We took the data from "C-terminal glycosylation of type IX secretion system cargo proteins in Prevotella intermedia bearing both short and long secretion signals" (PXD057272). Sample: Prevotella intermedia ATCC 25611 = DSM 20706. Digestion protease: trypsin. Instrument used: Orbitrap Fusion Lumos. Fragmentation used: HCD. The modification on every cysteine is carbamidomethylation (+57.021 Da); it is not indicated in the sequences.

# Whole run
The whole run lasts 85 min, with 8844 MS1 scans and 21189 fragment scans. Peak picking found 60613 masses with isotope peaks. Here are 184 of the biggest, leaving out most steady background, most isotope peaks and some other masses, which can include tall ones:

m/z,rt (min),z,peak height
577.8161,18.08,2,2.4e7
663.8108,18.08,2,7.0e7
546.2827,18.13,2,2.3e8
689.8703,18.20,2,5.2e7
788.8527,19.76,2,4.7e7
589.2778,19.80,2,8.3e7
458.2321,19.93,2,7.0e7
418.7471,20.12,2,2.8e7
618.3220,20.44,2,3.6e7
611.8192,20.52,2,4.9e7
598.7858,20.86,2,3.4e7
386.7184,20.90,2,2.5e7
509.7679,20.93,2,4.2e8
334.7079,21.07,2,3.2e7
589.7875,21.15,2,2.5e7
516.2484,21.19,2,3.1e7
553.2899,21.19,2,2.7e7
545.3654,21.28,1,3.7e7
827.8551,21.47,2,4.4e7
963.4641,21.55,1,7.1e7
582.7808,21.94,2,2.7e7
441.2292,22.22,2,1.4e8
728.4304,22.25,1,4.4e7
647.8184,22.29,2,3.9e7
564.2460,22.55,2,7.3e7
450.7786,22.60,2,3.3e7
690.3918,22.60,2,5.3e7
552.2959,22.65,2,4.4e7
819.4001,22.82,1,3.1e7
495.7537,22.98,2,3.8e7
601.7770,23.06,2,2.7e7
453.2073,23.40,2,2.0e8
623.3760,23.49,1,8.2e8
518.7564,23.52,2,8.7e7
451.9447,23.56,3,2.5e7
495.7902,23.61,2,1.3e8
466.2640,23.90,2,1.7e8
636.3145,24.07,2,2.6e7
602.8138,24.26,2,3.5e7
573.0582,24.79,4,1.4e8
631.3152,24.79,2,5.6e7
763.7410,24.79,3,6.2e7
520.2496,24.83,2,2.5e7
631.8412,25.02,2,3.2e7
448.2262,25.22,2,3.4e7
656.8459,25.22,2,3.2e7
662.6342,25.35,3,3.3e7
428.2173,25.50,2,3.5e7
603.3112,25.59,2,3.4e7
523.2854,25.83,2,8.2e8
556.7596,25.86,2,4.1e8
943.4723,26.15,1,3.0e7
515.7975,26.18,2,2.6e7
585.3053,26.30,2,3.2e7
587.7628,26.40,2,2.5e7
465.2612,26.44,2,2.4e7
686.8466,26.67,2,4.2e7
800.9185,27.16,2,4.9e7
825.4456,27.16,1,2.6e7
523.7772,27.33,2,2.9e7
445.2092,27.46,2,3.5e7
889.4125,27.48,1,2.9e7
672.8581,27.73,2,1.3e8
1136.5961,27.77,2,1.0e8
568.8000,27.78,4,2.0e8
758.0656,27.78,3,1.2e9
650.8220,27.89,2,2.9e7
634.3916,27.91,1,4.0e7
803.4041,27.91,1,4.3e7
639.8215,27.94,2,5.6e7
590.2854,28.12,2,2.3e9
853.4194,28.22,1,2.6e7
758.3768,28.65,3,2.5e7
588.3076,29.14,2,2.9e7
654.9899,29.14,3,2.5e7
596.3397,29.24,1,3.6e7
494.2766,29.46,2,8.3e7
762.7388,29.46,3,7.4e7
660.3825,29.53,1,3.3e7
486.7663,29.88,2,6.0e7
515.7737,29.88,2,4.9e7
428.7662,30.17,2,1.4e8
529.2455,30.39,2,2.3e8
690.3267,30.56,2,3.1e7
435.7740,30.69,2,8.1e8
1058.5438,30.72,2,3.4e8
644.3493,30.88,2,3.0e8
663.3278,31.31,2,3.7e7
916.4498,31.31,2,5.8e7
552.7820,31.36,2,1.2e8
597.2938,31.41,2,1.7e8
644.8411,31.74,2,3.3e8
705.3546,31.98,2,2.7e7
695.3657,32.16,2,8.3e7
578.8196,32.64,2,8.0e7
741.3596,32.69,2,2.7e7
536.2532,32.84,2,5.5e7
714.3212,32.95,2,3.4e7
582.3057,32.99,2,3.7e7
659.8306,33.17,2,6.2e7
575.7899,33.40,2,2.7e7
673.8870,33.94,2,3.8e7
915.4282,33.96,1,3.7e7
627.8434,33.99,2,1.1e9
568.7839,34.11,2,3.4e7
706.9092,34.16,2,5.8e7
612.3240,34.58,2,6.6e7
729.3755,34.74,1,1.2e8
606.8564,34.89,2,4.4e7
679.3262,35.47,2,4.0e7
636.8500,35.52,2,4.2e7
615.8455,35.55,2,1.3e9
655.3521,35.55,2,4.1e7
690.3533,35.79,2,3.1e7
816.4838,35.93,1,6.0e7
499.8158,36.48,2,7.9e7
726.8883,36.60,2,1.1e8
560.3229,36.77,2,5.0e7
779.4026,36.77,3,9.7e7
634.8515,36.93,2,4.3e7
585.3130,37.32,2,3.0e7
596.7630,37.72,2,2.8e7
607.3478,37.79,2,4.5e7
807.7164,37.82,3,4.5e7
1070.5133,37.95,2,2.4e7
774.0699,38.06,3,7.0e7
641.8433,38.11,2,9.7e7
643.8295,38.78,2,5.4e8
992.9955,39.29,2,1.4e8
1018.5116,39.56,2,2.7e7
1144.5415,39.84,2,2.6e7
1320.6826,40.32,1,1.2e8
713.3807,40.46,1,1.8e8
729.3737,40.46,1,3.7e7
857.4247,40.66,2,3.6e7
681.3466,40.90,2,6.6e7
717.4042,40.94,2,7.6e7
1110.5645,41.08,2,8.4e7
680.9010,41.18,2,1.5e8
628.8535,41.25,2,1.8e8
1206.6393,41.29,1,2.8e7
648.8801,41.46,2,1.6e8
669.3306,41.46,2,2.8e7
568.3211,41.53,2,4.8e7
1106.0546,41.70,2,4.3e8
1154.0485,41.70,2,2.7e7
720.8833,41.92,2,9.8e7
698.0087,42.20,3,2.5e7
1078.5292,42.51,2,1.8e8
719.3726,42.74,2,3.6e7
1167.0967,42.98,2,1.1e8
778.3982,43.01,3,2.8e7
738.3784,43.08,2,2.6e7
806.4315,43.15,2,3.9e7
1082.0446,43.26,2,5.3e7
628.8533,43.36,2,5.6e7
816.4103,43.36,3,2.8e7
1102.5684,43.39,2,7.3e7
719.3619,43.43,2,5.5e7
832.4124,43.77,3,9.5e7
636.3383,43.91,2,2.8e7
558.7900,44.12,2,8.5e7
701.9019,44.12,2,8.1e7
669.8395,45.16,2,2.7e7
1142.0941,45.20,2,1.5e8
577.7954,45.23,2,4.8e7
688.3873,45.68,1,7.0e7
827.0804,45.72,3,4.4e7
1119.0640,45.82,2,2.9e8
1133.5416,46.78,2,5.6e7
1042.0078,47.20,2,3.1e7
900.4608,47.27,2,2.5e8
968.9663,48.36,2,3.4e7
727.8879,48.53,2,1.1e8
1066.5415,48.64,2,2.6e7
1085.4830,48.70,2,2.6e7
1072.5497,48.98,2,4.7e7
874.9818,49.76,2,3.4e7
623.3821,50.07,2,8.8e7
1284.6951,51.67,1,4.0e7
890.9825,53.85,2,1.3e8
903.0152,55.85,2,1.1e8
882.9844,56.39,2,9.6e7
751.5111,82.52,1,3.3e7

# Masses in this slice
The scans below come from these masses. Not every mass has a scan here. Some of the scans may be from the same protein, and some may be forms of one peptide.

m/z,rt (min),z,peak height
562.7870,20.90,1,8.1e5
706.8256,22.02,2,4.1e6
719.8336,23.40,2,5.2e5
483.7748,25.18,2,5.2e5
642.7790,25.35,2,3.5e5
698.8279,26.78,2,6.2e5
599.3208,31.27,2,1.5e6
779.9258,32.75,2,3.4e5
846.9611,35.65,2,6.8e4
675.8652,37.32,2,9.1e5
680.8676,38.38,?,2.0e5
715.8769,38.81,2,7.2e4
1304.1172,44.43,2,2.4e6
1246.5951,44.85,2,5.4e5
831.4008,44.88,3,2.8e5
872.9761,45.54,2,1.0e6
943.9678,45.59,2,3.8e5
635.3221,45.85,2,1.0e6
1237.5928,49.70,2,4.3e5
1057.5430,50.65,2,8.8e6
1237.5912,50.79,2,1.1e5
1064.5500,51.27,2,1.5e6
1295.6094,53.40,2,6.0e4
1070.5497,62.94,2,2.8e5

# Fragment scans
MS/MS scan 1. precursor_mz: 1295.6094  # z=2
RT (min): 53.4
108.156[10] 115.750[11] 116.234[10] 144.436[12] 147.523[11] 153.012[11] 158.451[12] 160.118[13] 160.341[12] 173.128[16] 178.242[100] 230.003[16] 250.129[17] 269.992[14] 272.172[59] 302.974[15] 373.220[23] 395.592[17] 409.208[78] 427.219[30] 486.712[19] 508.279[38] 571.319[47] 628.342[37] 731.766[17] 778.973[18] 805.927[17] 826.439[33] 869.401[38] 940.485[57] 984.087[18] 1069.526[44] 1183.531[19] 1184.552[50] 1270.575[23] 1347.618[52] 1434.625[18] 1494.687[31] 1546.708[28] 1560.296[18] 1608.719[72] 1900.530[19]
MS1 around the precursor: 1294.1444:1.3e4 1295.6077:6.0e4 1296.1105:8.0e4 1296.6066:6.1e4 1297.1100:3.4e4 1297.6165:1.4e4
Rank 1: [Gln->pyro-Glu]-QTITVGDNGINFYDEGGPTGPTTPR
Probability correct: 0.99
Protein: a variant or close relative of Secretion protein (CTM59_04535, A0A2M8TN62)
Annotated peaks: y2 272.172, y3 373.220, b4-H2O 409.208, b4 427.219, b5-H2O 508.279, y5 571.319, y6 628.342, y8 826.439, b9 869.401, y10 940.485, y11 1069.526, y12 1184.552, y13 1347.618, y14 1494.687, y15 1608.719

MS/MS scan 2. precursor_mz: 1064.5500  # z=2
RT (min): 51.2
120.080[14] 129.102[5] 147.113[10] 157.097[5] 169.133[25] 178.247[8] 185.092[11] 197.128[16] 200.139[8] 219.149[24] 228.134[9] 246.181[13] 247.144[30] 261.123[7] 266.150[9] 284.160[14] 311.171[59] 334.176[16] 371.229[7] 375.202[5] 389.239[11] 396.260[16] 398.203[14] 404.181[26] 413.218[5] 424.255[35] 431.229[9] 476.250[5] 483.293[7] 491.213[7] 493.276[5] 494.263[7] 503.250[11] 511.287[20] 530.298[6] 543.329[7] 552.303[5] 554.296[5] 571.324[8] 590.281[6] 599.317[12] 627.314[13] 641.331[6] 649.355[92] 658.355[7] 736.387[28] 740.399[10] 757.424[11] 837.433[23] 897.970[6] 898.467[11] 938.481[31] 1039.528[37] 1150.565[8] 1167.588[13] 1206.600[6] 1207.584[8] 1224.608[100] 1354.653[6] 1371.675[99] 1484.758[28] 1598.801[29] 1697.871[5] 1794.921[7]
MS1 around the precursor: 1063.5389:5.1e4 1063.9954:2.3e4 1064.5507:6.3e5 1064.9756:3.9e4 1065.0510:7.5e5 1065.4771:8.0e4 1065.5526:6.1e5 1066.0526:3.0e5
Rank 1: VFSPVNLFGQTTTSPYE[Methyl]VK
Probability correct: 0.90
Protein: a variant or close relative of Secretion protein (CTM59_04535, A0A2M8TN62)
Annotated peaks: imm. F 120.080, y1-H2O 129.102, y1 147.113, int(SP-CO) 157.097, int(PV-CO) 169.133, int(SP) 185.092, int(PV) 197.128, int(NL-CO) 200.139, a2 219.149, int(NL) 228.134, y2 246.181, b2 247.144, int(PY) 261.123, int(SPV-H2O) 266.150, int(SPV) 284.160, int(PVN) 311.171, b3 334.176, y3-H2O 371.229, int(NLF) 375.202, y3 389.239, int(SPVN) 398.203, int(PYE[Methyl]) 404.181, b4-H2O 413.218, int(PVNL) 424.255, b4 431.229, int(SPYE[Methyl]) 491.213, int(PYE[Methyl]V) 503.250, b5 530.298, y4 552.303, int(PVNLF) 571.324, b6-NH3 627.314, y5 649.355, y6 736.387, b7-NH3 740.399, b7 757.424, y7 837.433, y16^2 897.970, y16^2 13C 898.467, y8 938.481, y9 1039.528, y10-NH3 1150.565, y10 1167.588, y11-H2O 1206.600, y11-NH3 1207.584, y11 1224.608, y12-NH3 1354.653, y12 1371.675, y13 1484.758, y14 1598.801, y15 1697.871, y16 1794.921

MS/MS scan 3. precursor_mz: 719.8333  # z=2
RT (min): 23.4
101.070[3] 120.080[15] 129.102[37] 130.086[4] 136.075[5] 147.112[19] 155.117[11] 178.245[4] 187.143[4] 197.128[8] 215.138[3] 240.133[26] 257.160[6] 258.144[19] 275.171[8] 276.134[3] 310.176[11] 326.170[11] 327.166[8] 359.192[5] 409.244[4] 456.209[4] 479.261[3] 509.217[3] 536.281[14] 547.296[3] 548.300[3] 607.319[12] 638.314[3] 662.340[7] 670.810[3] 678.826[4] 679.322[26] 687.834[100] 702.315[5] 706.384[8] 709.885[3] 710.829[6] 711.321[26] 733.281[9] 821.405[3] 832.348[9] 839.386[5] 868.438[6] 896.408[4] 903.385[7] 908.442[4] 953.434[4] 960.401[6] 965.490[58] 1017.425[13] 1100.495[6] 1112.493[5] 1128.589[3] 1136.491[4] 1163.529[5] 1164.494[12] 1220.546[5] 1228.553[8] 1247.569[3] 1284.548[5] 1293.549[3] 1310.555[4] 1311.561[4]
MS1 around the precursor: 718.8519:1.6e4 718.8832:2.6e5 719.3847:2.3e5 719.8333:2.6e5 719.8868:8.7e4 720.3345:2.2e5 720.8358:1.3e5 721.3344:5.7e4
Rank 1: [Delta:H(2)C(2)]-KGDGM[Oxidation]SDVAGGFQK
Probability correct: 0.85
Protein: a variant or close relative of Secretion protein (CTM59_04535, A0A2M8TN62)
Annotated peaks: imm. Q 101.070, imm. F 120.080, y1-H2O 129.102, y1-NH3 130.086, y1 147.112, b1 155.117, y2-H2O 257.160, y2-NH3 258.144, y2 275.171, b3 327.166, y4 479.261, b11^2 509.217, y5 536.281, y6 607.319, p-CH4SO^2 687.834, y7 706.384, p-H2O^2 710.829, p-NH3^2 711.321, b7 733.281, y8 821.405, b8 832.348, b9-CH4SO 839.386, b10-CH4SO 896.408, b9 903.385, y9 908.442, b11-CH4SO 953.434, b10 960.401, b11 1017.425, b12-CH4SO 1100.495, y11 1112.493, y12-CH4SO 1163.529, b12 1164.494, y13-CH4SO 1220.546, b13-CH4SO 1228.553, y13 1284.548

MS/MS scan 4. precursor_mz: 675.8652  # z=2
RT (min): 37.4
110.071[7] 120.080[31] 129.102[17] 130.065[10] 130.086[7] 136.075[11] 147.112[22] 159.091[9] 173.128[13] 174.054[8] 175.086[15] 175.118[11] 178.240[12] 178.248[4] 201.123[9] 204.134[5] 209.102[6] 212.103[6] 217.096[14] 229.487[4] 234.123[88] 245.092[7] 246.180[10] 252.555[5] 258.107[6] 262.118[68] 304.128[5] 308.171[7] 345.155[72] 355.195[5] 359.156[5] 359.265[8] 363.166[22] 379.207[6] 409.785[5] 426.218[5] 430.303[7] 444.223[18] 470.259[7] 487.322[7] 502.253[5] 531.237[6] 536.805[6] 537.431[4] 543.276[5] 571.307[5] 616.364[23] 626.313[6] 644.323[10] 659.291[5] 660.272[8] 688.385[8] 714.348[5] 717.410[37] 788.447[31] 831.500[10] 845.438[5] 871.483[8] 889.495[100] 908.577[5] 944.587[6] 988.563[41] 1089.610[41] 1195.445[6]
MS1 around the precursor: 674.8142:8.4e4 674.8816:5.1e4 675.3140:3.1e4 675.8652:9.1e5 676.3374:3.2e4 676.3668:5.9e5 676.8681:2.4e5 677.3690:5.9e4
Rank 1: NFTVTATEGAIVK
Probability correct: 0.99
Protein: a variant or close relative of Secretion protein (CTM59_04535, A0A2M8TN62)
Annotated peaks: imm. F 120.080, y1-H2O 129.102, y1-NH3 130.086, y1 147.112, int(TV-CO) 173.128, int(TV) 201.123, a2 234.123, b2-NH3 245.092, y2 246.180, int(EGA) 258.107, b2 262.118, b3-H2O 345.155, int(ATEG) 359.156, y3 359.265, b3 363.166, y4 430.303, b4-H2O 444.223, y5 487.322, y6 616.364, y7 717.410, y8 788.447, y9-H2O 871.483, y9 889.495, y10 988.563, y11 1089.610

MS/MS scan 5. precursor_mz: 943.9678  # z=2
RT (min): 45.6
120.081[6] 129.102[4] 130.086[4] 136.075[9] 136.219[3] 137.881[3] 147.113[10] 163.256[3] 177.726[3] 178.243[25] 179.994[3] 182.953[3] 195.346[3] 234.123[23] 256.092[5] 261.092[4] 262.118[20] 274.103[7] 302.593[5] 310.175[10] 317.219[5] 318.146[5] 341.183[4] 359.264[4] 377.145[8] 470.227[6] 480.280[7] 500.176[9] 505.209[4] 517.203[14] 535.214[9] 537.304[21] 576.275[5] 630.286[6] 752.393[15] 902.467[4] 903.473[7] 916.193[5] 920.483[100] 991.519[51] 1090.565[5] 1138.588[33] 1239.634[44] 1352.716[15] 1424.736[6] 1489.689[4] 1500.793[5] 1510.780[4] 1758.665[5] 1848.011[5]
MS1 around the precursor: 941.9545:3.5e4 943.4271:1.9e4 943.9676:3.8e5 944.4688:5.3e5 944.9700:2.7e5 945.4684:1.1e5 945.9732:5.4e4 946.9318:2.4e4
Rank 1: NFDGTITFAPASQGYGIK
Probability correct: 0.99
Protein: a variant or close relative of Secretion protein (CTM59_04535, A0A2M8TN62)
Annotated peaks: imm. F 120.081, y1-H2O 129.102, y1-NH3 130.086, imm. Y 136.075, y1 147.113, a2 234.123, int(DGT-H2O) 256.092, b2 262.118, int(DGT) 274.103, y3 317.219, b3 377.145, y4 480.280, b5-H2O 517.203, b5 535.214, y5 537.304, b6-H2O 630.286, y7 752.393, y9-H2O 902.467, y9 920.483, y10 991.519, y11 1138.588, y12 1239.634, y13 1352.716, y15 1510.780

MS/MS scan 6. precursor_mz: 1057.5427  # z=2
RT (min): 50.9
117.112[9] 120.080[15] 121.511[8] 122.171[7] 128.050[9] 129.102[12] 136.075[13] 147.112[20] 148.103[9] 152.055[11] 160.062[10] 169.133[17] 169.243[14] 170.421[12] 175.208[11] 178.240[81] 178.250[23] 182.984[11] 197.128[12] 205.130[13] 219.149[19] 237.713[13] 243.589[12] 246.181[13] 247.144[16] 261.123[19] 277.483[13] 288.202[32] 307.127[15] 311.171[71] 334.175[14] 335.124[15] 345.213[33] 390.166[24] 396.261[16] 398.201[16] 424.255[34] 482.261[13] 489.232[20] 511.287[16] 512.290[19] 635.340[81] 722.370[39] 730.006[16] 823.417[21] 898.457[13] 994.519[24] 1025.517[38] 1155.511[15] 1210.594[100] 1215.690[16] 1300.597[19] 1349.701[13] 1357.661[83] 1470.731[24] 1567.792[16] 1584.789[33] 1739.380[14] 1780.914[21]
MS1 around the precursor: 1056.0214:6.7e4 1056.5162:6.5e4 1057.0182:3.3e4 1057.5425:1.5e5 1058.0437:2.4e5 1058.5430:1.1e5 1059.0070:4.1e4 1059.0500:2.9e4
Relative to scan 2, this peptide measures about 14.01 Da lighter. The peaks in common include scan 2's b2, b3, y1 and y2. Moved by the same mass: scan 2's y5 to 635.340, y6 to 722.370, y7 to 823.417, y9 to 1025.517, y11 to 1210.594.
Rank 1: VFSPVNLFGQTTTSPYEVK
Probability correct: 0.99
Protein: a variant or close relative of Secretion protein (CTM59_04535, A0A2M8TN62)
Annotated peaks: imm. F 120.080, y1-H2O 129.102, imm. Y 136.075, y1 147.112, int(PV-CO) 169.133, int(PV) 197.128, a2 219.149, y2 246.181, b2 247.144, int(PY) 261.123, int(PVN) 311.171, b3 334.175, int(PYE) 390.166, int(SPVN) 398.201, int(PVNL) 424.255, int(PYEV) 489.232, b5-H2O 512.290, y5 635.340, y6 722.370, y7 823.417, y9 1025.517, y11 1210.594, y12 1357.661, y14 1584.789, y16 1780.914

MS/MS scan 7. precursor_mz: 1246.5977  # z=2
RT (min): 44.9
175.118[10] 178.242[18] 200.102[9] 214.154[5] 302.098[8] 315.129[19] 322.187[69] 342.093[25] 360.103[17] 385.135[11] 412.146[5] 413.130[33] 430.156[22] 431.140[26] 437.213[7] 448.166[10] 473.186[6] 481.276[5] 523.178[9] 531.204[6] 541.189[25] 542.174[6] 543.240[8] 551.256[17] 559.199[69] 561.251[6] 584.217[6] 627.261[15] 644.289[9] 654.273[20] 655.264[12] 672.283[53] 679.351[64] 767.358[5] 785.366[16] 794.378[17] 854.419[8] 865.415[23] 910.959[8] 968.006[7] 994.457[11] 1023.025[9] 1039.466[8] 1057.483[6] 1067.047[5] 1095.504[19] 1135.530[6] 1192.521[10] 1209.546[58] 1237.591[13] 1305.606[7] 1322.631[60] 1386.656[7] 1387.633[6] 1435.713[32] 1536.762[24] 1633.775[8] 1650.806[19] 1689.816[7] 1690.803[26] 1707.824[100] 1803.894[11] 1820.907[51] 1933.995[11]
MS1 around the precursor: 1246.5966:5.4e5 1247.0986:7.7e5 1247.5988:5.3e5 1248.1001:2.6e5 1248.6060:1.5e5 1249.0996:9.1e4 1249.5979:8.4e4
Rank 1: EDDAQIIGNTIINTEADKNDFR
Probability correct: 0.99
Protein: a variant or close relative of Secretion protein (CTM59_04535, A0A2M8TN62)
Annotated peaks: y1 175.118, int(AQ) 200.102, int(DDA) 302.098, int(DAQ) 315.129, y2 322.187, b3-H2O 342.093, b3 360.103, b4-H2O 413.130, int(DDAQ) 430.156, b4 431.140, y3 437.213, a5 531.204, b5-H2O 541.189, b5-NH3 542.174, y4 551.256, b5 559.199, a6 644.289, b6-H2O 654.273, b6 672.283, y5 679.351, b7-H2O 767.358, b7 785.366, y6 794.378, y15^2 854.419, y7 865.415, y16^2 910.959, y8 994.457, y18-NH3^2 1023.025, b10-H2O 1039.466, b10 1057.483, y19^2 1067.047, y9 1095.504, y10-NH3 1192.521, y10 1209.546, p-H2O^2 1237.591, y11-NH3 1305.606, y11 1322.631, y12 1435.713, y13 1536.762, y14-NH3 1633.775, y14 1650.806, y15-H2O 1689.816, y15-NH3 1690.803, y15 1707.824, y16-NH3 1803.894, y16 1820.907, y17 1933.995

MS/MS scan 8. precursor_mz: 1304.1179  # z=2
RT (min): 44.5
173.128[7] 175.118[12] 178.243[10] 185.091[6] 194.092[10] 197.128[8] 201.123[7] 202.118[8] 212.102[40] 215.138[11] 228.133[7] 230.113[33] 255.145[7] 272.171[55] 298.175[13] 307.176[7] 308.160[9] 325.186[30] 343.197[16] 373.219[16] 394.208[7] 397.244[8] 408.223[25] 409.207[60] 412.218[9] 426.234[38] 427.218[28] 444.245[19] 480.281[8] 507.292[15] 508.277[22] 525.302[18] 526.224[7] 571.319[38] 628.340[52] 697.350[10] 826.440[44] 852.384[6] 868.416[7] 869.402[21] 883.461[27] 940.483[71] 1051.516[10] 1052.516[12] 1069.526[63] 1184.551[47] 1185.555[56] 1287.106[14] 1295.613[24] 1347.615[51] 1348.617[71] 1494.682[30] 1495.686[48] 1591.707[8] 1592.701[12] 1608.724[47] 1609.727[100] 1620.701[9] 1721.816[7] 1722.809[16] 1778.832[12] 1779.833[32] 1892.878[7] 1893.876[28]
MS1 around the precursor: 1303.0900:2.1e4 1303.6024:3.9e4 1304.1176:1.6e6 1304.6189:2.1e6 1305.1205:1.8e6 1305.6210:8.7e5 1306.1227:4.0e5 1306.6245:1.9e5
Compared with scan 1, this peptide measures about 17.02 Da heavier. The peaks in common include that scan's y6, y8, y10, y11, y12, y13, y14 and y15. Moved by the same mass: that scan's b4 to 444.245.
Rank 1: QTITVGDNGINFYDEGGPTGPTTPR
Probability correct: 0.99
Protein: a variant or close relative of Secretion protein (CTM59_04535, A0A2M8TN62)
Annotated peaks: int(TV-CO) 173.128, y1 175.118, int(TI-H2O) 197.128, int(TV) 201.123, a2 202.118, b2-H2O 212.102, int(TI) 215.138, int(IN) 228.133, b2 230.113, y2-NH3 255.145, y2 272.171, b3-H2O 325.186, b3 343.197, y3 373.219, b4-H2O 426.234, b4-NH3 427.218, b4 444.245, b5-H2O 525.302, y5 571.319, y6 628.340, b7-H2O 697.350, y8 826.440, b9-H2O 868.416, b9-NH3 869.402, y9 883.461, y10 940.483, y11-H2O 1051.516, y11-H2O 13C 1052.516, y11 1069.526, y12 1184.551, y12 13C 1185.555, p-NH3^2 1295.613, y13 1347.615, y13 13C 1348.617, y14 1494.682, y14 13C 1495.686, y15-NH3 1591.707, y15-NH3 13C 1592.701, y15 1608.724, y16 1721.816, y17 1778.832, y18 1892.878

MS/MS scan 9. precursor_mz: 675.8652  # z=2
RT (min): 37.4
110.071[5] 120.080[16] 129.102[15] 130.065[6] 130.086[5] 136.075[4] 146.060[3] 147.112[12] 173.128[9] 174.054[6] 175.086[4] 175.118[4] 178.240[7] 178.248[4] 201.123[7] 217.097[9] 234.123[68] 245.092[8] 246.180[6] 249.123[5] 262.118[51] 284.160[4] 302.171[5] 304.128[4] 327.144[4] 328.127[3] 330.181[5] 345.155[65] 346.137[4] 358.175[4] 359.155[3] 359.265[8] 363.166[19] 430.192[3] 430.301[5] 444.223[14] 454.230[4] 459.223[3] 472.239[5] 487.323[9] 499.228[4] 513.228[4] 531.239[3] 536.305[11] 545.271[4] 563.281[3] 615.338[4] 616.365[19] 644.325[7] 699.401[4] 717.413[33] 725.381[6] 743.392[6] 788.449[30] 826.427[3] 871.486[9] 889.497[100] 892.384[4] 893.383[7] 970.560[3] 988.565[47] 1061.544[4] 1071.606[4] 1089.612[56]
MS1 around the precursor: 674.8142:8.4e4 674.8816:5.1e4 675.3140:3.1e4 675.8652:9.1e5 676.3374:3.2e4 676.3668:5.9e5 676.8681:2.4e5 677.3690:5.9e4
Same precursor as scan 4 and at about the same time. Shared peaks include scan 4's y4, y5, y6, y7, y8, y9, y10 and y11.
Rank 1: NFTVTATEGAIVK
Probability correct: 0.99
Protein: a variant or close relative of Secretion protein (CTM59_04535, A0A2M8TN62)
Annotated peaks: imm. F 120.080, y1-H2O 129.102, y1-NH3 130.086, y1 147.112, int(TV-CO) 173.128, int(TV) 201.123, a2 234.123, b2-NH3 245.092, y2 246.180, int(FT) 249.123, b2 262.118, int(TVT-H2O) 284.160, int(TVT) 302.171, b3-H2O 345.155, b3-NH3 346.137, int(ATEG) 359.155, y3 359.265, b3 363.166, y4 430.301, b4-H2O 444.223, y5 487.323, y11-H2O^2 536.305, b5-H2O 545.271, b5 563.281, y6 616.365, y7-H2O 699.401, y7 717.413, y8 788.449, y9-H2O 871.486, y9 889.497, y10-H2O 970.560, y10 988.565, y11-H2O 1071.606, y11 1089.612

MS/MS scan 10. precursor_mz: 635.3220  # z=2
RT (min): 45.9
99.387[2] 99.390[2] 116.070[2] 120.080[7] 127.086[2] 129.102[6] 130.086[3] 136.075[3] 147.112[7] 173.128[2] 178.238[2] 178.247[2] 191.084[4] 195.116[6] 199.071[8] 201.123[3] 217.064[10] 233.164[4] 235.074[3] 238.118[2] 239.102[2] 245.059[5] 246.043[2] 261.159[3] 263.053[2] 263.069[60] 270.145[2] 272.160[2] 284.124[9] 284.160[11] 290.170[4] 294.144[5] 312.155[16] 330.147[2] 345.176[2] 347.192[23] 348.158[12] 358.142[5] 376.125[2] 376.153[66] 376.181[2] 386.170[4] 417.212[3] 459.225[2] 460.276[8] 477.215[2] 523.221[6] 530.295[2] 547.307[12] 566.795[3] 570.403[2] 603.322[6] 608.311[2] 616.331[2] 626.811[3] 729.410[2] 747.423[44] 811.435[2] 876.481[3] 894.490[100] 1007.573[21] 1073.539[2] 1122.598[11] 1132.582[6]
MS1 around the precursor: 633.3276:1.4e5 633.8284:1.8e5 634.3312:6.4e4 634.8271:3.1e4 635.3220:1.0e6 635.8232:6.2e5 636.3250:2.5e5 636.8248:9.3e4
Rank 1: M[Oxidation]DIFLSSLGE[Methyl]K
Probability correct: 0.90
Protein: Secretion protein (CTM59_04535, A0A2M8TN62)
Annotated peaks: imm. F 120.080, y1-H2O 129.102, y1-NH3 130.086, y1 147.112, int(LS-CO) 173.128, b2-CH4SO 199.071, int(LS) 201.123, int(IF-CO) 233.164, a2 235.074, b2-H2O 245.059, int(IF) 261.159, b2 263.069, y2-H2O 272.160, y2 290.170, b3-CH4SO 312.155, int(SSLG) 345.176, y3 347.192, a3 348.158, b3-H2O 358.142, b3 376.153, b4-CH4SO 459.225, y4 460.276, b4 523.221, y5 547.307, p-CH4SO^2 603.322, y6-H2O 616.331, p-NH3^2 626.811, y7-H2O 729.410, y7 747.423, y8-H2O 876.481, y8 894.490, y9 1007.573, y10 1122.598

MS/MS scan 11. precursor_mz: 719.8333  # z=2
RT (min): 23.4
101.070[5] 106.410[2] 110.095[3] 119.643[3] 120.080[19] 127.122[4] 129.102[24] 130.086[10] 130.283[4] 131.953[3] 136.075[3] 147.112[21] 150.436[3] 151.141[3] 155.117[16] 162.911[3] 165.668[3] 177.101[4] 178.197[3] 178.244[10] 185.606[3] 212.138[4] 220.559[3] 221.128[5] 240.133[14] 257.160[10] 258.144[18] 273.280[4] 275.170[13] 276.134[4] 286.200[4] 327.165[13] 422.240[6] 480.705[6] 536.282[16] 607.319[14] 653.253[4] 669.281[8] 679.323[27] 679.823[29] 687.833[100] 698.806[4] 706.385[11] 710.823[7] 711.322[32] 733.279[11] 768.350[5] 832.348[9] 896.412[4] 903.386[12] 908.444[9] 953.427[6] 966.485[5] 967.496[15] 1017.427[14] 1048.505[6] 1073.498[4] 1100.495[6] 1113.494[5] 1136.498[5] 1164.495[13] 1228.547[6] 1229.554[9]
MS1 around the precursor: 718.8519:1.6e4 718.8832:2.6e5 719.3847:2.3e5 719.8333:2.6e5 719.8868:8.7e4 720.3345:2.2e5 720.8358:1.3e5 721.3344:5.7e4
The same precursor as scan 3 and at about the same time. The peaks in common include scan 3's b11, b12, y1, y2, y5, y6, y7 and y9.
Rank 1: [Delta:H(2)C(2)]-KGDGM[Oxidation]SDVAGGFQK
Probability correct: 0.85
Protein: a variant or close relative of Secretion protein (CTM59_04535, A0A2M8TN62)
Annotated peaks: imm. Q 101.070, imm. F 120.080, a1 127.122, y1-H2O 129.102, y1-NH3 130.086, y1 147.112, b1 155.117, b2 212.138, y2-H2O 257.160, y2-NH3 258.144, y2 275.170, int(FQ) 276.134, b3 327.165, y3 422.240, b10^2 480.705, y5 536.282, y6 607.319, b7-CH4SO 669.281, p-CH4SO^2 687.833, y7 706.385, p-H2O^2 710.823, p-NH3^2 711.322, b7 733.279, b8-CH4SO 768.350, b8 832.348, b10-CH4SO 896.412, b9 903.386, y9 908.444, b11-CH4SO 953.427, b11 1017.427, y11-CH4SO 1048.505, b12-CH4SO 1100.495, a12 1136.498, b12 1164.495, b13-CH4SO 1228.547, b13-CH4SO 13C 1229.554

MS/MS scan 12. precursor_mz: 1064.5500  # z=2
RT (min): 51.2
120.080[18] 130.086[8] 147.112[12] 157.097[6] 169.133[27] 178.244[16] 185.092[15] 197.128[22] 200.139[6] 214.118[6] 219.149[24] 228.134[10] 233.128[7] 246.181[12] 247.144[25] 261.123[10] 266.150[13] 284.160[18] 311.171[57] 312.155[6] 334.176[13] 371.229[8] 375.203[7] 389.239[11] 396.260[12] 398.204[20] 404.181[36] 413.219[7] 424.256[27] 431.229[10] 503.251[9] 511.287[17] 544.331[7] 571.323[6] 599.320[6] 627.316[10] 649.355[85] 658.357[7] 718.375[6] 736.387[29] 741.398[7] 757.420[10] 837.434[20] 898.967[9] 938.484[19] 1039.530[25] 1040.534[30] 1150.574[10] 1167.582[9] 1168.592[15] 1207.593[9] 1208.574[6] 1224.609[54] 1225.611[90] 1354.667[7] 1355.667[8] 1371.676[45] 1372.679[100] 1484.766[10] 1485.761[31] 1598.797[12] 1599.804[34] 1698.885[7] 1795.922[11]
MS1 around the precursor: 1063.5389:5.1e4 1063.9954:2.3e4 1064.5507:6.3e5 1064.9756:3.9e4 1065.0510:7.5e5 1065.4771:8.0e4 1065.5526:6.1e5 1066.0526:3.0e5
Same precursor as scan 2 and at about the same time. Recurring here: scan 2's y7, y8, y9, y10, y11, y12, y13 and y14.
Rank 1: VFSPVNLFGQTTTSPYE[Methyl]VK
Probability correct: 0.90
Protein: a variant or close relative of Secretion protein (CTM59_04535, A0A2M8TN62)
Annotated peaks: imm. F 120.080, y1-NH3 130.086, y1 147.112, int(SP-CO) 157.097, int(PV-CO) 169.133, int(SP) 185.092, int(PV) 197.128, int(NL-CO) 200.139, int(VN) 214.118, a2 219.149, int(NL) 228.134, int(PY-CO) 233.128, y2 246.181, b2 247.144, int(PY) 261.123, int(SPV-H2O) 266.150, int(SPV) 284.160, int(PVN) 311.171, b3 334.176, y3-H2O 371.229, int(NLF) 375.203, y3 389.239, int(SPVN) 398.204, int(PYE[Methyl]) 404.181, b4-H2O 413.219, int(PVNL) 424.256, b4 431.229, int(PYE[Methyl]V) 503.251, int(PVNLF) 571.323, b6-NH3 627.316, y5 649.355, y6-H2O 718.375, y6 736.387, b7 757.420, y7 837.434, y8 938.484, y9 1039.530, y9 13C 1040.534, y10 1167.582, y11-NH3 1207.593, y11 1224.609, y12 1371.676, y13 1484.766, y14 1598.797

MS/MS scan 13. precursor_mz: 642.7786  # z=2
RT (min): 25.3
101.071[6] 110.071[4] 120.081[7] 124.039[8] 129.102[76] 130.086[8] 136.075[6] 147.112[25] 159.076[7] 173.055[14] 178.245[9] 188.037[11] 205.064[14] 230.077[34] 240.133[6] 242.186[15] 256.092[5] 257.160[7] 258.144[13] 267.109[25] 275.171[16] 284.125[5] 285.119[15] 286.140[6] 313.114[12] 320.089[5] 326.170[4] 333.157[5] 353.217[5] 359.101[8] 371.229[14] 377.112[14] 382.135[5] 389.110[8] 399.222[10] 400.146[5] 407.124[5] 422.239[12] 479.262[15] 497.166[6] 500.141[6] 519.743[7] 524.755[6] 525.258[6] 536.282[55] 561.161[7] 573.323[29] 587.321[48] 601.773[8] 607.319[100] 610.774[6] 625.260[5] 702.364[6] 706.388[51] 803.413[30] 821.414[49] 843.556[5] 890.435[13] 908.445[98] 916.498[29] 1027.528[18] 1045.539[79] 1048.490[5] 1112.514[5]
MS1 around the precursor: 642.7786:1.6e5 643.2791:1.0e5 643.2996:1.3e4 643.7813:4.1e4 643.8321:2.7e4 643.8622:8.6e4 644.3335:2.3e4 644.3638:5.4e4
Compared with scan 3, this peptide measures about 154.11 Da lighter. The peaks in common include scan 3's y1, y2, y4, y5, y6, y7, y8 and y9. Moved by the same mass: that scan's b3 to 173.055 (b2 here).
Rank 1: GDGM[Oxidation]SDVAGGFQK
Probability correct: 0.99
Protein: a variant or close relative of Secretion protein (CTM59_04535, A0A2M8TN62)
Annotated peaks: imm. Q 101.071, imm. F 120.081, y1-H2O 129.102, y1-NH3 130.086, y1 147.112, b2 173.055, int(GM[Oxidation]) 205.064, b3 230.077, y2-H2O 257.160, y2-NH3 258.144, y2 275.171, int(DVA) 286.140, b4-CH4SO 313.114, int(DGM[Oxidation]) 320.089, int(GFQ) 333.157, b4-H2O 359.101, b4 377.112, b5-CH4SO 400.146, int(DGM[Oxidation]S) 407.124, y3 422.239, y4 479.262, y5 536.282, b6-H2O 561.161, y6 607.319, y7 706.388, y8 821.414, y9-H2O 890.435, y9 908.445

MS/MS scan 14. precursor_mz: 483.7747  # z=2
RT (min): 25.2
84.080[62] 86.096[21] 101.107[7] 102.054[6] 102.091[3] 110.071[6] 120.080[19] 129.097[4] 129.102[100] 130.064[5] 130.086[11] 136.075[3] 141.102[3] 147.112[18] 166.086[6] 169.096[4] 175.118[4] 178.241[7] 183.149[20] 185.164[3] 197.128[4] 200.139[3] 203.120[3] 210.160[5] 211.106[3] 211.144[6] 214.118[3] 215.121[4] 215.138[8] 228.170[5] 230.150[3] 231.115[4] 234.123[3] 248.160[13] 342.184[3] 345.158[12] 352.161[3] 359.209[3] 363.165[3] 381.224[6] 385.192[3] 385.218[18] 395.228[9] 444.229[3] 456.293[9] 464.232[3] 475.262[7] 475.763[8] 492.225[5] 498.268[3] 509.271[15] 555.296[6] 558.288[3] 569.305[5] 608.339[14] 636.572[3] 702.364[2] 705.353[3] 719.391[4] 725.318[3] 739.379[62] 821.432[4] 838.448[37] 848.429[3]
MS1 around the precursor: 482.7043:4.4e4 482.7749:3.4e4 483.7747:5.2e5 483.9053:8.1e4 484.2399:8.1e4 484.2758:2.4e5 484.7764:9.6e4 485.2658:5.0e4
Rank 1: KVMVNFTK
Probability correct: 0.99
Protein: Secretion protein (CTM59_04535, A0A2M8TN62)
Annotated peaks: imm. K-NH3 84.080, a1 101.107, imm. F 120.080, y1-H2O 129.102, y1-NH3 130.086, y1 147.112, b2-H2O 210.160, b2-NH3 211.144, b2 228.170, y2-H2O 230.150, y2 248.160, b3-NH3 342.184, int(MVN) 345.158, b3 359.209, int(NFT) 363.165, y3 395.228, int(VMVN) 444.229, p-NH3^2 475.262, p-NH3^2 13C 475.763, int(MVNF) 492.225, y4 509.271, b5-NH3 555.296, y5 608.339, b6-NH3 702.364, b6 719.391, y6 739.379, y7 838.448

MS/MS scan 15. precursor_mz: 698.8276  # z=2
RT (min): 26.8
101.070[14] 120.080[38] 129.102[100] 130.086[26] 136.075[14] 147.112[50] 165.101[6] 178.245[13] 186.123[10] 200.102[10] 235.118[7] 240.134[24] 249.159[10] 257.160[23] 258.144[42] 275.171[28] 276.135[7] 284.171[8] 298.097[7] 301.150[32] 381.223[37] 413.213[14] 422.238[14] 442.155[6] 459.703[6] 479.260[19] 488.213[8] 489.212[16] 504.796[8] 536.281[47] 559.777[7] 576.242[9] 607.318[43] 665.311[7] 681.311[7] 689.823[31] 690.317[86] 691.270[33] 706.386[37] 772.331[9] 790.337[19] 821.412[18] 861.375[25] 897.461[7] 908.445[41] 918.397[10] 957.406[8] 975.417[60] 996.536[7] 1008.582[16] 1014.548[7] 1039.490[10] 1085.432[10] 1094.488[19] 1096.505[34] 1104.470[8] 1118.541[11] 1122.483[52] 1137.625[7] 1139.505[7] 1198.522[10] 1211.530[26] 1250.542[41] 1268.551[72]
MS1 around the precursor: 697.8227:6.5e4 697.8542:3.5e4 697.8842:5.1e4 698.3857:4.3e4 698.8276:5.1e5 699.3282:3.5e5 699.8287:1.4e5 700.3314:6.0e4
Relative to scan 3, this peptide measures about 42.01 Da lighter. Shared peaks include that scan's y1, y2, y4, y5, y6, y7, y8 and y9. Moved by the same mass: that scan's b7 to 691.270, b8 to 790.337, b9 to 861.375, b10 to 918.397, b11 to 975.417.
Rank 1: KGDGMSDVAGGFQK
Probability correct: 0.99
Protein: a variant or close relative of Secretion protein (CTM59_04535, A0A2M8TN62)
Annotated peaks: imm. Q 101.070, imm. F 120.080, y1-H2O 129.102, y1-NH3 130.086, y1 147.112, b2 186.123, y2-H2O 257.160, y2-NH3 258.144, y2 275.171, int(FQ) 276.135, b3 301.150, y3 422.238, b10^2 459.703, y4 479.260, b11^2 488.213, b5 489.212, y5 536.281, b6 576.242, y6 607.318, p-H2O^2 689.823, p-NH3^2 690.317, b7 691.270, y7 706.386, b8-H2O 772.331, b8 790.337, y8 821.412, b9 861.375, y9 908.445, b10 918.397, b11-H2O 957.406, b11 975.417, y10 1039.490, a12 1094.488, y11 1096.505, b12-H2O 1104.470, b12 1122.483, y12 1211.530, b13 1250.542, y13 1268.551

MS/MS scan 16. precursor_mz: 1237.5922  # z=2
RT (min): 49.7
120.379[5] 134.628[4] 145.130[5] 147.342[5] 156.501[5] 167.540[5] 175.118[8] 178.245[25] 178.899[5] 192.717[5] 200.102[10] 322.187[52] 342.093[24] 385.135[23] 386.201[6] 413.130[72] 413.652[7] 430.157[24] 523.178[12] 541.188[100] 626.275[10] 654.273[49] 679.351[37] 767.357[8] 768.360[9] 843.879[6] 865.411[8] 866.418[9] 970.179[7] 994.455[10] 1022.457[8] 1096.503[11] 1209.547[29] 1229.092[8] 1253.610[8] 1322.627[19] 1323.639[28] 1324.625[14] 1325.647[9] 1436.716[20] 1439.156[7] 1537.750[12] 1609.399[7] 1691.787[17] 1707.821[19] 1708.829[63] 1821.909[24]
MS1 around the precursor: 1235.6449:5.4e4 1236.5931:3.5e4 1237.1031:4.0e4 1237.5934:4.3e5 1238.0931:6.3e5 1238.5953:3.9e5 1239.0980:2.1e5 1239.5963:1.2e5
Compared with scan 7, the neutral mass is about 18.01 Da lighter. The peaks in common include scan 7's y1, y2, y5, y7, y8, y10, y11 and y15. Shifted by that mass: that scan's b3 to 342.093, b4 to 413.130, b5 to 541.188, b6 to 654.273, b7 to 767.357.
Rank 1: [Glu->pyro-Glu]-EDDAQIIGNTIINTEADKNDFR
Probability correct: 0.75
Protein: a variant or close relative of Secretion protein (CTM59_04535, A0A2M8TN62), if the peptide is right
Annotated peaks: y1 175.118, int(AQ) 200.102, y2 322.187, b3 342.093, a4 385.135, int(IGNT) 386.201, b4 413.130, int(DDAQ) 430.157, b5-H2O 523.178, b5 541.188, a6 626.275, b6 654.273, y5 679.351, b7 767.357, y7 865.411, y8 994.455, y10 1209.547, p-NH3^2 1229.092, y11 1322.627, y11 13C 1323.639, y15 1707.821

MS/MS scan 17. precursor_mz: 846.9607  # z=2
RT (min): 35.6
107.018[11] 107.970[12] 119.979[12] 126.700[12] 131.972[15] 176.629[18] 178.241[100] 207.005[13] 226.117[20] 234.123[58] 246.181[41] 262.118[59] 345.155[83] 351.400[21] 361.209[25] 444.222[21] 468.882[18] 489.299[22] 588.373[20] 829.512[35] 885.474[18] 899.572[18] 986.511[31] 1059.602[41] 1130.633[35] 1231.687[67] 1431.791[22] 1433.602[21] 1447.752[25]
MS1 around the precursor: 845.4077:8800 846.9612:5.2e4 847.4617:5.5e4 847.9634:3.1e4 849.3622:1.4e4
Against scan 4, the neutral mass is about 342.19 Da heavier. Recurring here: that scan's b2 and y2. Moved by the same mass: that scan's y1 to 489.299 (y4 here), y5 to 829.512 (y8 here), y7 to 1059.602 (y10 here), y8 to 1130.633 (y11 here), y9 to 1231.687 (y12 here).
Rank 1: NFTVTATEGAIVKN[Deamidated]VK
Probability correct: 0.99
Protein: a variant or close relative of Secretion protein (CTM59_04535, A0A2M8TN62)
Annotated peaks: a2 234.123, y2 246.181, b2 262.118, b3-H2O 345.155, y3 361.209, b4-H2O 444.222, y4 489.299, y5 588.373, y8 829.512, y10 1059.602, y11 1130.633, y12 1231.687, y14 1431.791, b14 1447.752

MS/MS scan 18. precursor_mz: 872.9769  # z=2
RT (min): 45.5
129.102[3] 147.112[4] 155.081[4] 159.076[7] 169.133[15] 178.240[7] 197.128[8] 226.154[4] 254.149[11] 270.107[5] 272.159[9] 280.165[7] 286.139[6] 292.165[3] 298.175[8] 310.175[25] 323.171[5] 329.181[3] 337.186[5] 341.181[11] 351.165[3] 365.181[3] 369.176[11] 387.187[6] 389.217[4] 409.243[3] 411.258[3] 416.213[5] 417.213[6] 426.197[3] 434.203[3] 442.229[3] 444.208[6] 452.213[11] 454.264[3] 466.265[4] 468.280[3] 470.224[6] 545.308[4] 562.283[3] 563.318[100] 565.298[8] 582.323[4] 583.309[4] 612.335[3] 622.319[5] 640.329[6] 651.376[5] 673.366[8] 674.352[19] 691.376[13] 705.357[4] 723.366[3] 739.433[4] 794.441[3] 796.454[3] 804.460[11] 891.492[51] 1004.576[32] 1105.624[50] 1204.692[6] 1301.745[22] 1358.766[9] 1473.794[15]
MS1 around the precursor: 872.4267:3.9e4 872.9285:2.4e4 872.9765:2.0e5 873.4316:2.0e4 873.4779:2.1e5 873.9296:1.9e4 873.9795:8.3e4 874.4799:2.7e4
Rank 1: TGIDGPVTISIQPGVYK
Probability correct: 0.99
Protein: a variant or close relative of Secretion protein (CTM59_04535, A0A2M8TN62)
Annotated peaks: y1-H2O 129.102, y1 147.112, int(GP) 155.081, b2 159.076, int(PV-CO) 169.133, int(PV) 197.128, b3-H2O 254.149, int(DGP) 270.107, b3 272.159, int(PVT-H2O) 280.165, int(GID) 286.139, y2-H2O 292.165, int(PVT) 298.175, y2 310.175, int(SIQ) 329.181, b4-H2O 369.176, b4 387.187, y3 409.243, int(PVTI) 411.258, a5 416.213, int(PGVY) 417.213, b5-H2O 426.197, b5 444.208, y4 466.265, y5 563.318, a7 612.335, b7-H2O 622.319, b7 640.329, y12^2 651.376, y6-NH3 674.352, y6 691.376, b8-H2O 723.366, y7 804.460, y8 891.492, y9 1004.576, y10 1105.624, y11 1204.692, y12 1301.745, y13 1358.766, y14 1473.794

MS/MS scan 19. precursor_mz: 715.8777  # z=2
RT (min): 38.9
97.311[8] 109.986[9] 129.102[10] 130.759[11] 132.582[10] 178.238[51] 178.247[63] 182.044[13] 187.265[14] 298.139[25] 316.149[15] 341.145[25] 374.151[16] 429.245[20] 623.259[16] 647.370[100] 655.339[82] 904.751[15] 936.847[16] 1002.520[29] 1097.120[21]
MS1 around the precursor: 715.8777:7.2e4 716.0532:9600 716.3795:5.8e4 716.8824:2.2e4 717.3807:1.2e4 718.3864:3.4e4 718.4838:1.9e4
Rank 1: VSEITFVPENPAK
Probability correct: 0.90
Protein: Secretion protein (CTM59_04535, A0A2M8TN62)
Annotated peaks: y1-H2O 129.102, b3-H2O 298.139, b3 316.149, int(PEN) 341.145, y4 429.245, y6 655.339, b9 1002.520

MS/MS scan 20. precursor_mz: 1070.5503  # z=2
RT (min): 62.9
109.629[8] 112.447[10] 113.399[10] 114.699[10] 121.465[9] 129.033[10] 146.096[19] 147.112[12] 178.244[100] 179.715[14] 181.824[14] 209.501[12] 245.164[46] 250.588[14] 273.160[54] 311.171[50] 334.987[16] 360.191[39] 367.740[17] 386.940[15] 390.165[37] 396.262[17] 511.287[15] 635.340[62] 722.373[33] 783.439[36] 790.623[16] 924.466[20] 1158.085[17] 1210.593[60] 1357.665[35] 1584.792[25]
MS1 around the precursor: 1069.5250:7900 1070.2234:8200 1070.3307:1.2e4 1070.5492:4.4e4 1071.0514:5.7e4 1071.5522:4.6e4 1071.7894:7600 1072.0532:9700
Relative to scan 6, the neutral mass is about 26.02 Da heavier. The peaks in common include scan 6's y1, y5, y6, y11, y12 and y14. Shifted by that mass: that scan's b2 to 273.160, b3 to 360.191.
Rank 1: [Delta:H(2)C(2)]-VFSPVNLFGQTTTSPYEVK
Probability correct: 0.85
Protein: a variant or close relative of Secretion protein (CTM59_04535, A0A2M8TN62)
Annotated peaks: y1 147.112, a2 245.164, b2 273.160, int(PVN) 311.171, b3 360.191, int(PYE) 390.165, y5 635.340, y6 722.373, b7 783.439, y8 924.466, y11 1210.593, y12 1357.665, y14 1584.792

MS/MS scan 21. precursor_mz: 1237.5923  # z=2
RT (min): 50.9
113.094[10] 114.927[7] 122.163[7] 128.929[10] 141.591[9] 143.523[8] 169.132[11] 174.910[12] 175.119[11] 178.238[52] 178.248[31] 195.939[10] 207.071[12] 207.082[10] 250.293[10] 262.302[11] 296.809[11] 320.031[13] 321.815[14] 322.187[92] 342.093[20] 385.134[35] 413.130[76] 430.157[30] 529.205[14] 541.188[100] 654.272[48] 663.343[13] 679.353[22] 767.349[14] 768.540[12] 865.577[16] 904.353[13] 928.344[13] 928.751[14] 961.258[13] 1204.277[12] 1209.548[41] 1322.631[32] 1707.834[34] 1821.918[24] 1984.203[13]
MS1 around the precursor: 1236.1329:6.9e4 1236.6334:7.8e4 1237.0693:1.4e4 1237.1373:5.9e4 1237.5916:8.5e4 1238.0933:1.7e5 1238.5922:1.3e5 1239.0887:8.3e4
Rank 1: [Glu->pyro-Glu]-EDDAQIIGNTIINTEADKNDFR
Probability correct: 0.40
Protein: a variant or close relative of Secretion protein (CTM59_04535, A0A2M8TN62), if the peptide is right
Annotated peaks: y1 175.119, y2 322.187, b3 342.093, a4 385.134, b4 413.130, int(DDAQ) 430.157, b5 541.188, b6 654.272, y5 679.353, b7 767.349, y10 1209.548, y11 1322.631, y15 1707.834

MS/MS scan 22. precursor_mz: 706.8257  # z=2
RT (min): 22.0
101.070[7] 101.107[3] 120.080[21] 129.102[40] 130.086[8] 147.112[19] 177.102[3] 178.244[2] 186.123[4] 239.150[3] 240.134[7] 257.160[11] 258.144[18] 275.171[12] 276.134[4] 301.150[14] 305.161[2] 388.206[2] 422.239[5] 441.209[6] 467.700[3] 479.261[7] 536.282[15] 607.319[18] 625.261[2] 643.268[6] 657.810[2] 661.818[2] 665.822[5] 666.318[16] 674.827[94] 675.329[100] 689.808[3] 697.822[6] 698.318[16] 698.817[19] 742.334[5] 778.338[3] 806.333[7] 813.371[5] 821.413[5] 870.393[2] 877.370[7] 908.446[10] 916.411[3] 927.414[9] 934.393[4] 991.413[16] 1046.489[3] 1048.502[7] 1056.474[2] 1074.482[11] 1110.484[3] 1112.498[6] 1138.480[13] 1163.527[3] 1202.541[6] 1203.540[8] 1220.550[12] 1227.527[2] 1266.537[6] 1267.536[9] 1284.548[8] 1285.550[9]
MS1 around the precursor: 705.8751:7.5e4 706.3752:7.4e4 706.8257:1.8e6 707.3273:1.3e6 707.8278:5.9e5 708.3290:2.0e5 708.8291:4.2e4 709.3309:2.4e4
Against scan 15, the neutral mass is about 16.00 Da heavier. Shared peaks include that scan's y1, y2, y3, y4, y5, y6, y8 and y9. Shifted by that mass, divided by the ion's charge: that scan's b8 to 806.333, b9 to 877.370, b10 to 934.393, b10^2 to 467.700, b11 to 991.413.
Rank 1: KGDGM[Oxidation]SDVAGGFQK
Probability correct: 0.99
Protein: a variant or close relative of Secretion protein (CTM59_04535, A0A2M8TN62)
Annotated peaks: imm. Q 101.070, a1 101.107, imm. F 120.080, y1-H2O 129.102, y1-NH3 130.086, y1 147.112, b2 186.123, y2-H2O 257.160, y2-NH3 258.144, y2 275.171, b3 301.150, y3 422.239, b5-CH4SO 441.209, b10^2 467.700, y4 479.261, y5 536.282, y6 607.319, b13-NH3^2 625.261, b7-CH4SO 643.268, p-CH4SO^2 674.827, p-CH4SO^2 13C 675.329, p-H2O^2 697.822, p-NH3^2 698.318, p-NH3^2 13C 698.817, b8-CH4SO 742.334, a8 778.338, b8 806.333, b9-CH4SO 813.371, y8 821.413, b10-CH4SO 870.393, b9 877.370, y9 908.446, b11-CH4SO 927.414, b10 934.393, b11 991.413, y11-CH4SO 1048.502, b12-CH4SO 1074.482, a12 1110.484, y11 1112.498, b12 1138.480, y12-CH4SO 1163.527, b13-CH4SO 1202.541, b13-CH4SO 13C 1203.540, y13-CH4SO 1220.550, y12 1227.527, b13 1266.537, b13 13C 1267.536, y13 1284.548, y13 13C 1285.550

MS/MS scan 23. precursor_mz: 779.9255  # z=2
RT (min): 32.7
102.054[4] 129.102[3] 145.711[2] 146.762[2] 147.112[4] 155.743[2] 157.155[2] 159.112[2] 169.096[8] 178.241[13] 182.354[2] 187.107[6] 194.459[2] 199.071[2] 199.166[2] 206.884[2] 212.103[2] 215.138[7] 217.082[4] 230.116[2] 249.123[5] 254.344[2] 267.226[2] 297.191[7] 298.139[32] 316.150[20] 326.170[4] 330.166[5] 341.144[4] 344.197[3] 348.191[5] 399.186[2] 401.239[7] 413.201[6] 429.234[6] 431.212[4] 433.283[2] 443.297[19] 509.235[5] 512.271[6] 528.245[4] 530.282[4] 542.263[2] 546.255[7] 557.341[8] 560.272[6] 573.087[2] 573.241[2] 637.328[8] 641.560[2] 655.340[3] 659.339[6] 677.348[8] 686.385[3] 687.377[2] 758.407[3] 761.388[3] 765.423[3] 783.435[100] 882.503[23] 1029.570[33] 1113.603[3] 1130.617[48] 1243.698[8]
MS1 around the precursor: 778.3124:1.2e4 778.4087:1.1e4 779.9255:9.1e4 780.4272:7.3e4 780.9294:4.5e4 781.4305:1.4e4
Against scan 19, this peptide measures about 128.10 Da heavier. Recurring here: scan 19's b3. Moved by the same mass: that scan's y4 to 557.341 (y5 here), y6 to 783.435 (y7 here).
Rank 1: VSEITFVPENPAKK
Probability correct: 0.99
Protein: Secretion protein (CTM59_04535, A0A2M8TN62)
Annotated peaks: imm. E 102.054, y1-H2O 129.102, y1 147.112, a2 159.112, b2-H2O 169.096, b2 187.107, int(SE-H2O) 199.071, int(NP) 212.103, int(IT) 215.138, int(SE) 217.082, int(TF) 249.123, int(PAK) 297.191, b3-H2O 298.139, b3 316.150, int(VPE) 326.170, int(SEI) 330.166, int(PEN) 341.144, int(FVP) 344.197, int(TFV) 348.191, a4 401.239, b4 429.234, int(SEIT) 431.212, y4 443.297, int(PENPA) 509.235, b5-H2O 512.271, b5 530.282, y5 557.341, int(PENPAK) 637.328, b6-H2O 659.339, b6 677.348, y6 686.385, b7-H2O 758.407, y7-H2O 765.423, y7 783.435, y8 882.503, y9 1029.570, y10 1130.617, y11 1243.698

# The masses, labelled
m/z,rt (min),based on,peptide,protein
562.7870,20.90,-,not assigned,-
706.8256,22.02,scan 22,KGDGM[Oxidation]SDVAGGFQK,a variant or close relative of Secretion protein (A0A2M8TN62)
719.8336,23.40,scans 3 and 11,[Delta:H(2)C(2)]-KGDGM[Oxidation]SDVAGGFQK,a variant or close relative of Secretion protein (A0A2M8TN62)
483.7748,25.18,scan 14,KVMVNFTK,Secretion protein (A0A2M8TN62)
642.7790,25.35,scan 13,GDGM[Oxidation]SDVAGGFQK,a variant or close relative of Secretion protein (A0A2M8TN62)
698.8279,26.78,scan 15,KGDGMSDVAGGFQK,a variant or close relative of Secretion protein (A0A2M8TN62)
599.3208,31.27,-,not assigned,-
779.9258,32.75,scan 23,VSEITFVPENPAKK,Secretion protein (A0A2M8TN62)
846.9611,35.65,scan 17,NFTVTATEGAIVKN[Deamidated]VK,a variant or close relative of Secretion protein (A0A2M8TN62)
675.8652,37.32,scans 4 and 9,NFTVTATEGAIVK,a variant or close relative of Secretion protein (A0A2M8TN62)
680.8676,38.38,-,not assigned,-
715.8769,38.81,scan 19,VSEITFVPENPAK,Secretion protein (A0A2M8TN62)
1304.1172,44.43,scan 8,QTITVGDNGINFYDEGGPTGPTTPR,a variant or close relative of Secretion protein (A0A2M8TN62)
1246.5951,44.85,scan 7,EDDAQIIGNTIINTEADKNDFR,a variant or close relative of Secretion protein (A0A2M8TN62)
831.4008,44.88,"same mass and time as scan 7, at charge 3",EDDAQIIGNTIINTEADKNDFR,a variant or close relative of Secretion protein (A0A2M8TN62)
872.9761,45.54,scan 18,TGIDGPVTISIQPGVYK,a variant or close relative of Secretion protein (A0A2M8TN62)
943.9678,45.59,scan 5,NFDGTITFAPASQGYGIK,a variant or close relative of Secretion protein (A0A2M8TN62)
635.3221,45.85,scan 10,M[Oxidation]DIFLSSLGE[Methyl]K,Secretion protein (A0A2M8TN62)
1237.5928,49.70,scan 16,[Glu->pyro-Glu]-EDDAQIIGNTIINTEADKNDFR (uncertain),"a variant or close relative of Secretion protein (A0A2M8TN62), if the peptide is right"
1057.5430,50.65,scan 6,VFSPVNLFGQTTTSPYEVK,a variant or close relative of Secretion protein (A0A2M8TN62)
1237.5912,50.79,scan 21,[Glu->pyro-Glu]-EDDAQIIGNTIINTEADKNDFR (only a guess),"a variant or close relative of Secretion protein (A0A2M8TN62), if the peptide is right"
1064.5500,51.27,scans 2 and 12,VFSPVNLFGQTTTSPYE[Methyl]VK,a variant or close relative of Secretion protein (A0A2M8TN62)
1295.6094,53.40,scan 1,[Gln->pyro-Glu]-QTITVGDNGINFYDEGGPTGPTTPR,a variant or close relative of Secretion protein (A0A2M8TN62)
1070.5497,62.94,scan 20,[Delta:H(2)C(2)]-VFSPVNLFGQTTTSPYEVK,a variant or close relative of Secretion protein (A0A2M8TN62)

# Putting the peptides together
- Scans 1, 2, 3, 4, 5, 6, 7, 8, 9, 10, 11, 12, 13, 14, 15, 17, 18, 19, 20, 22 and 23: 13 peptides of Secretion protein (CTM59_04535, A0A2M8TN62) or of its close relatives. Scans 16 and 21 may belong here too.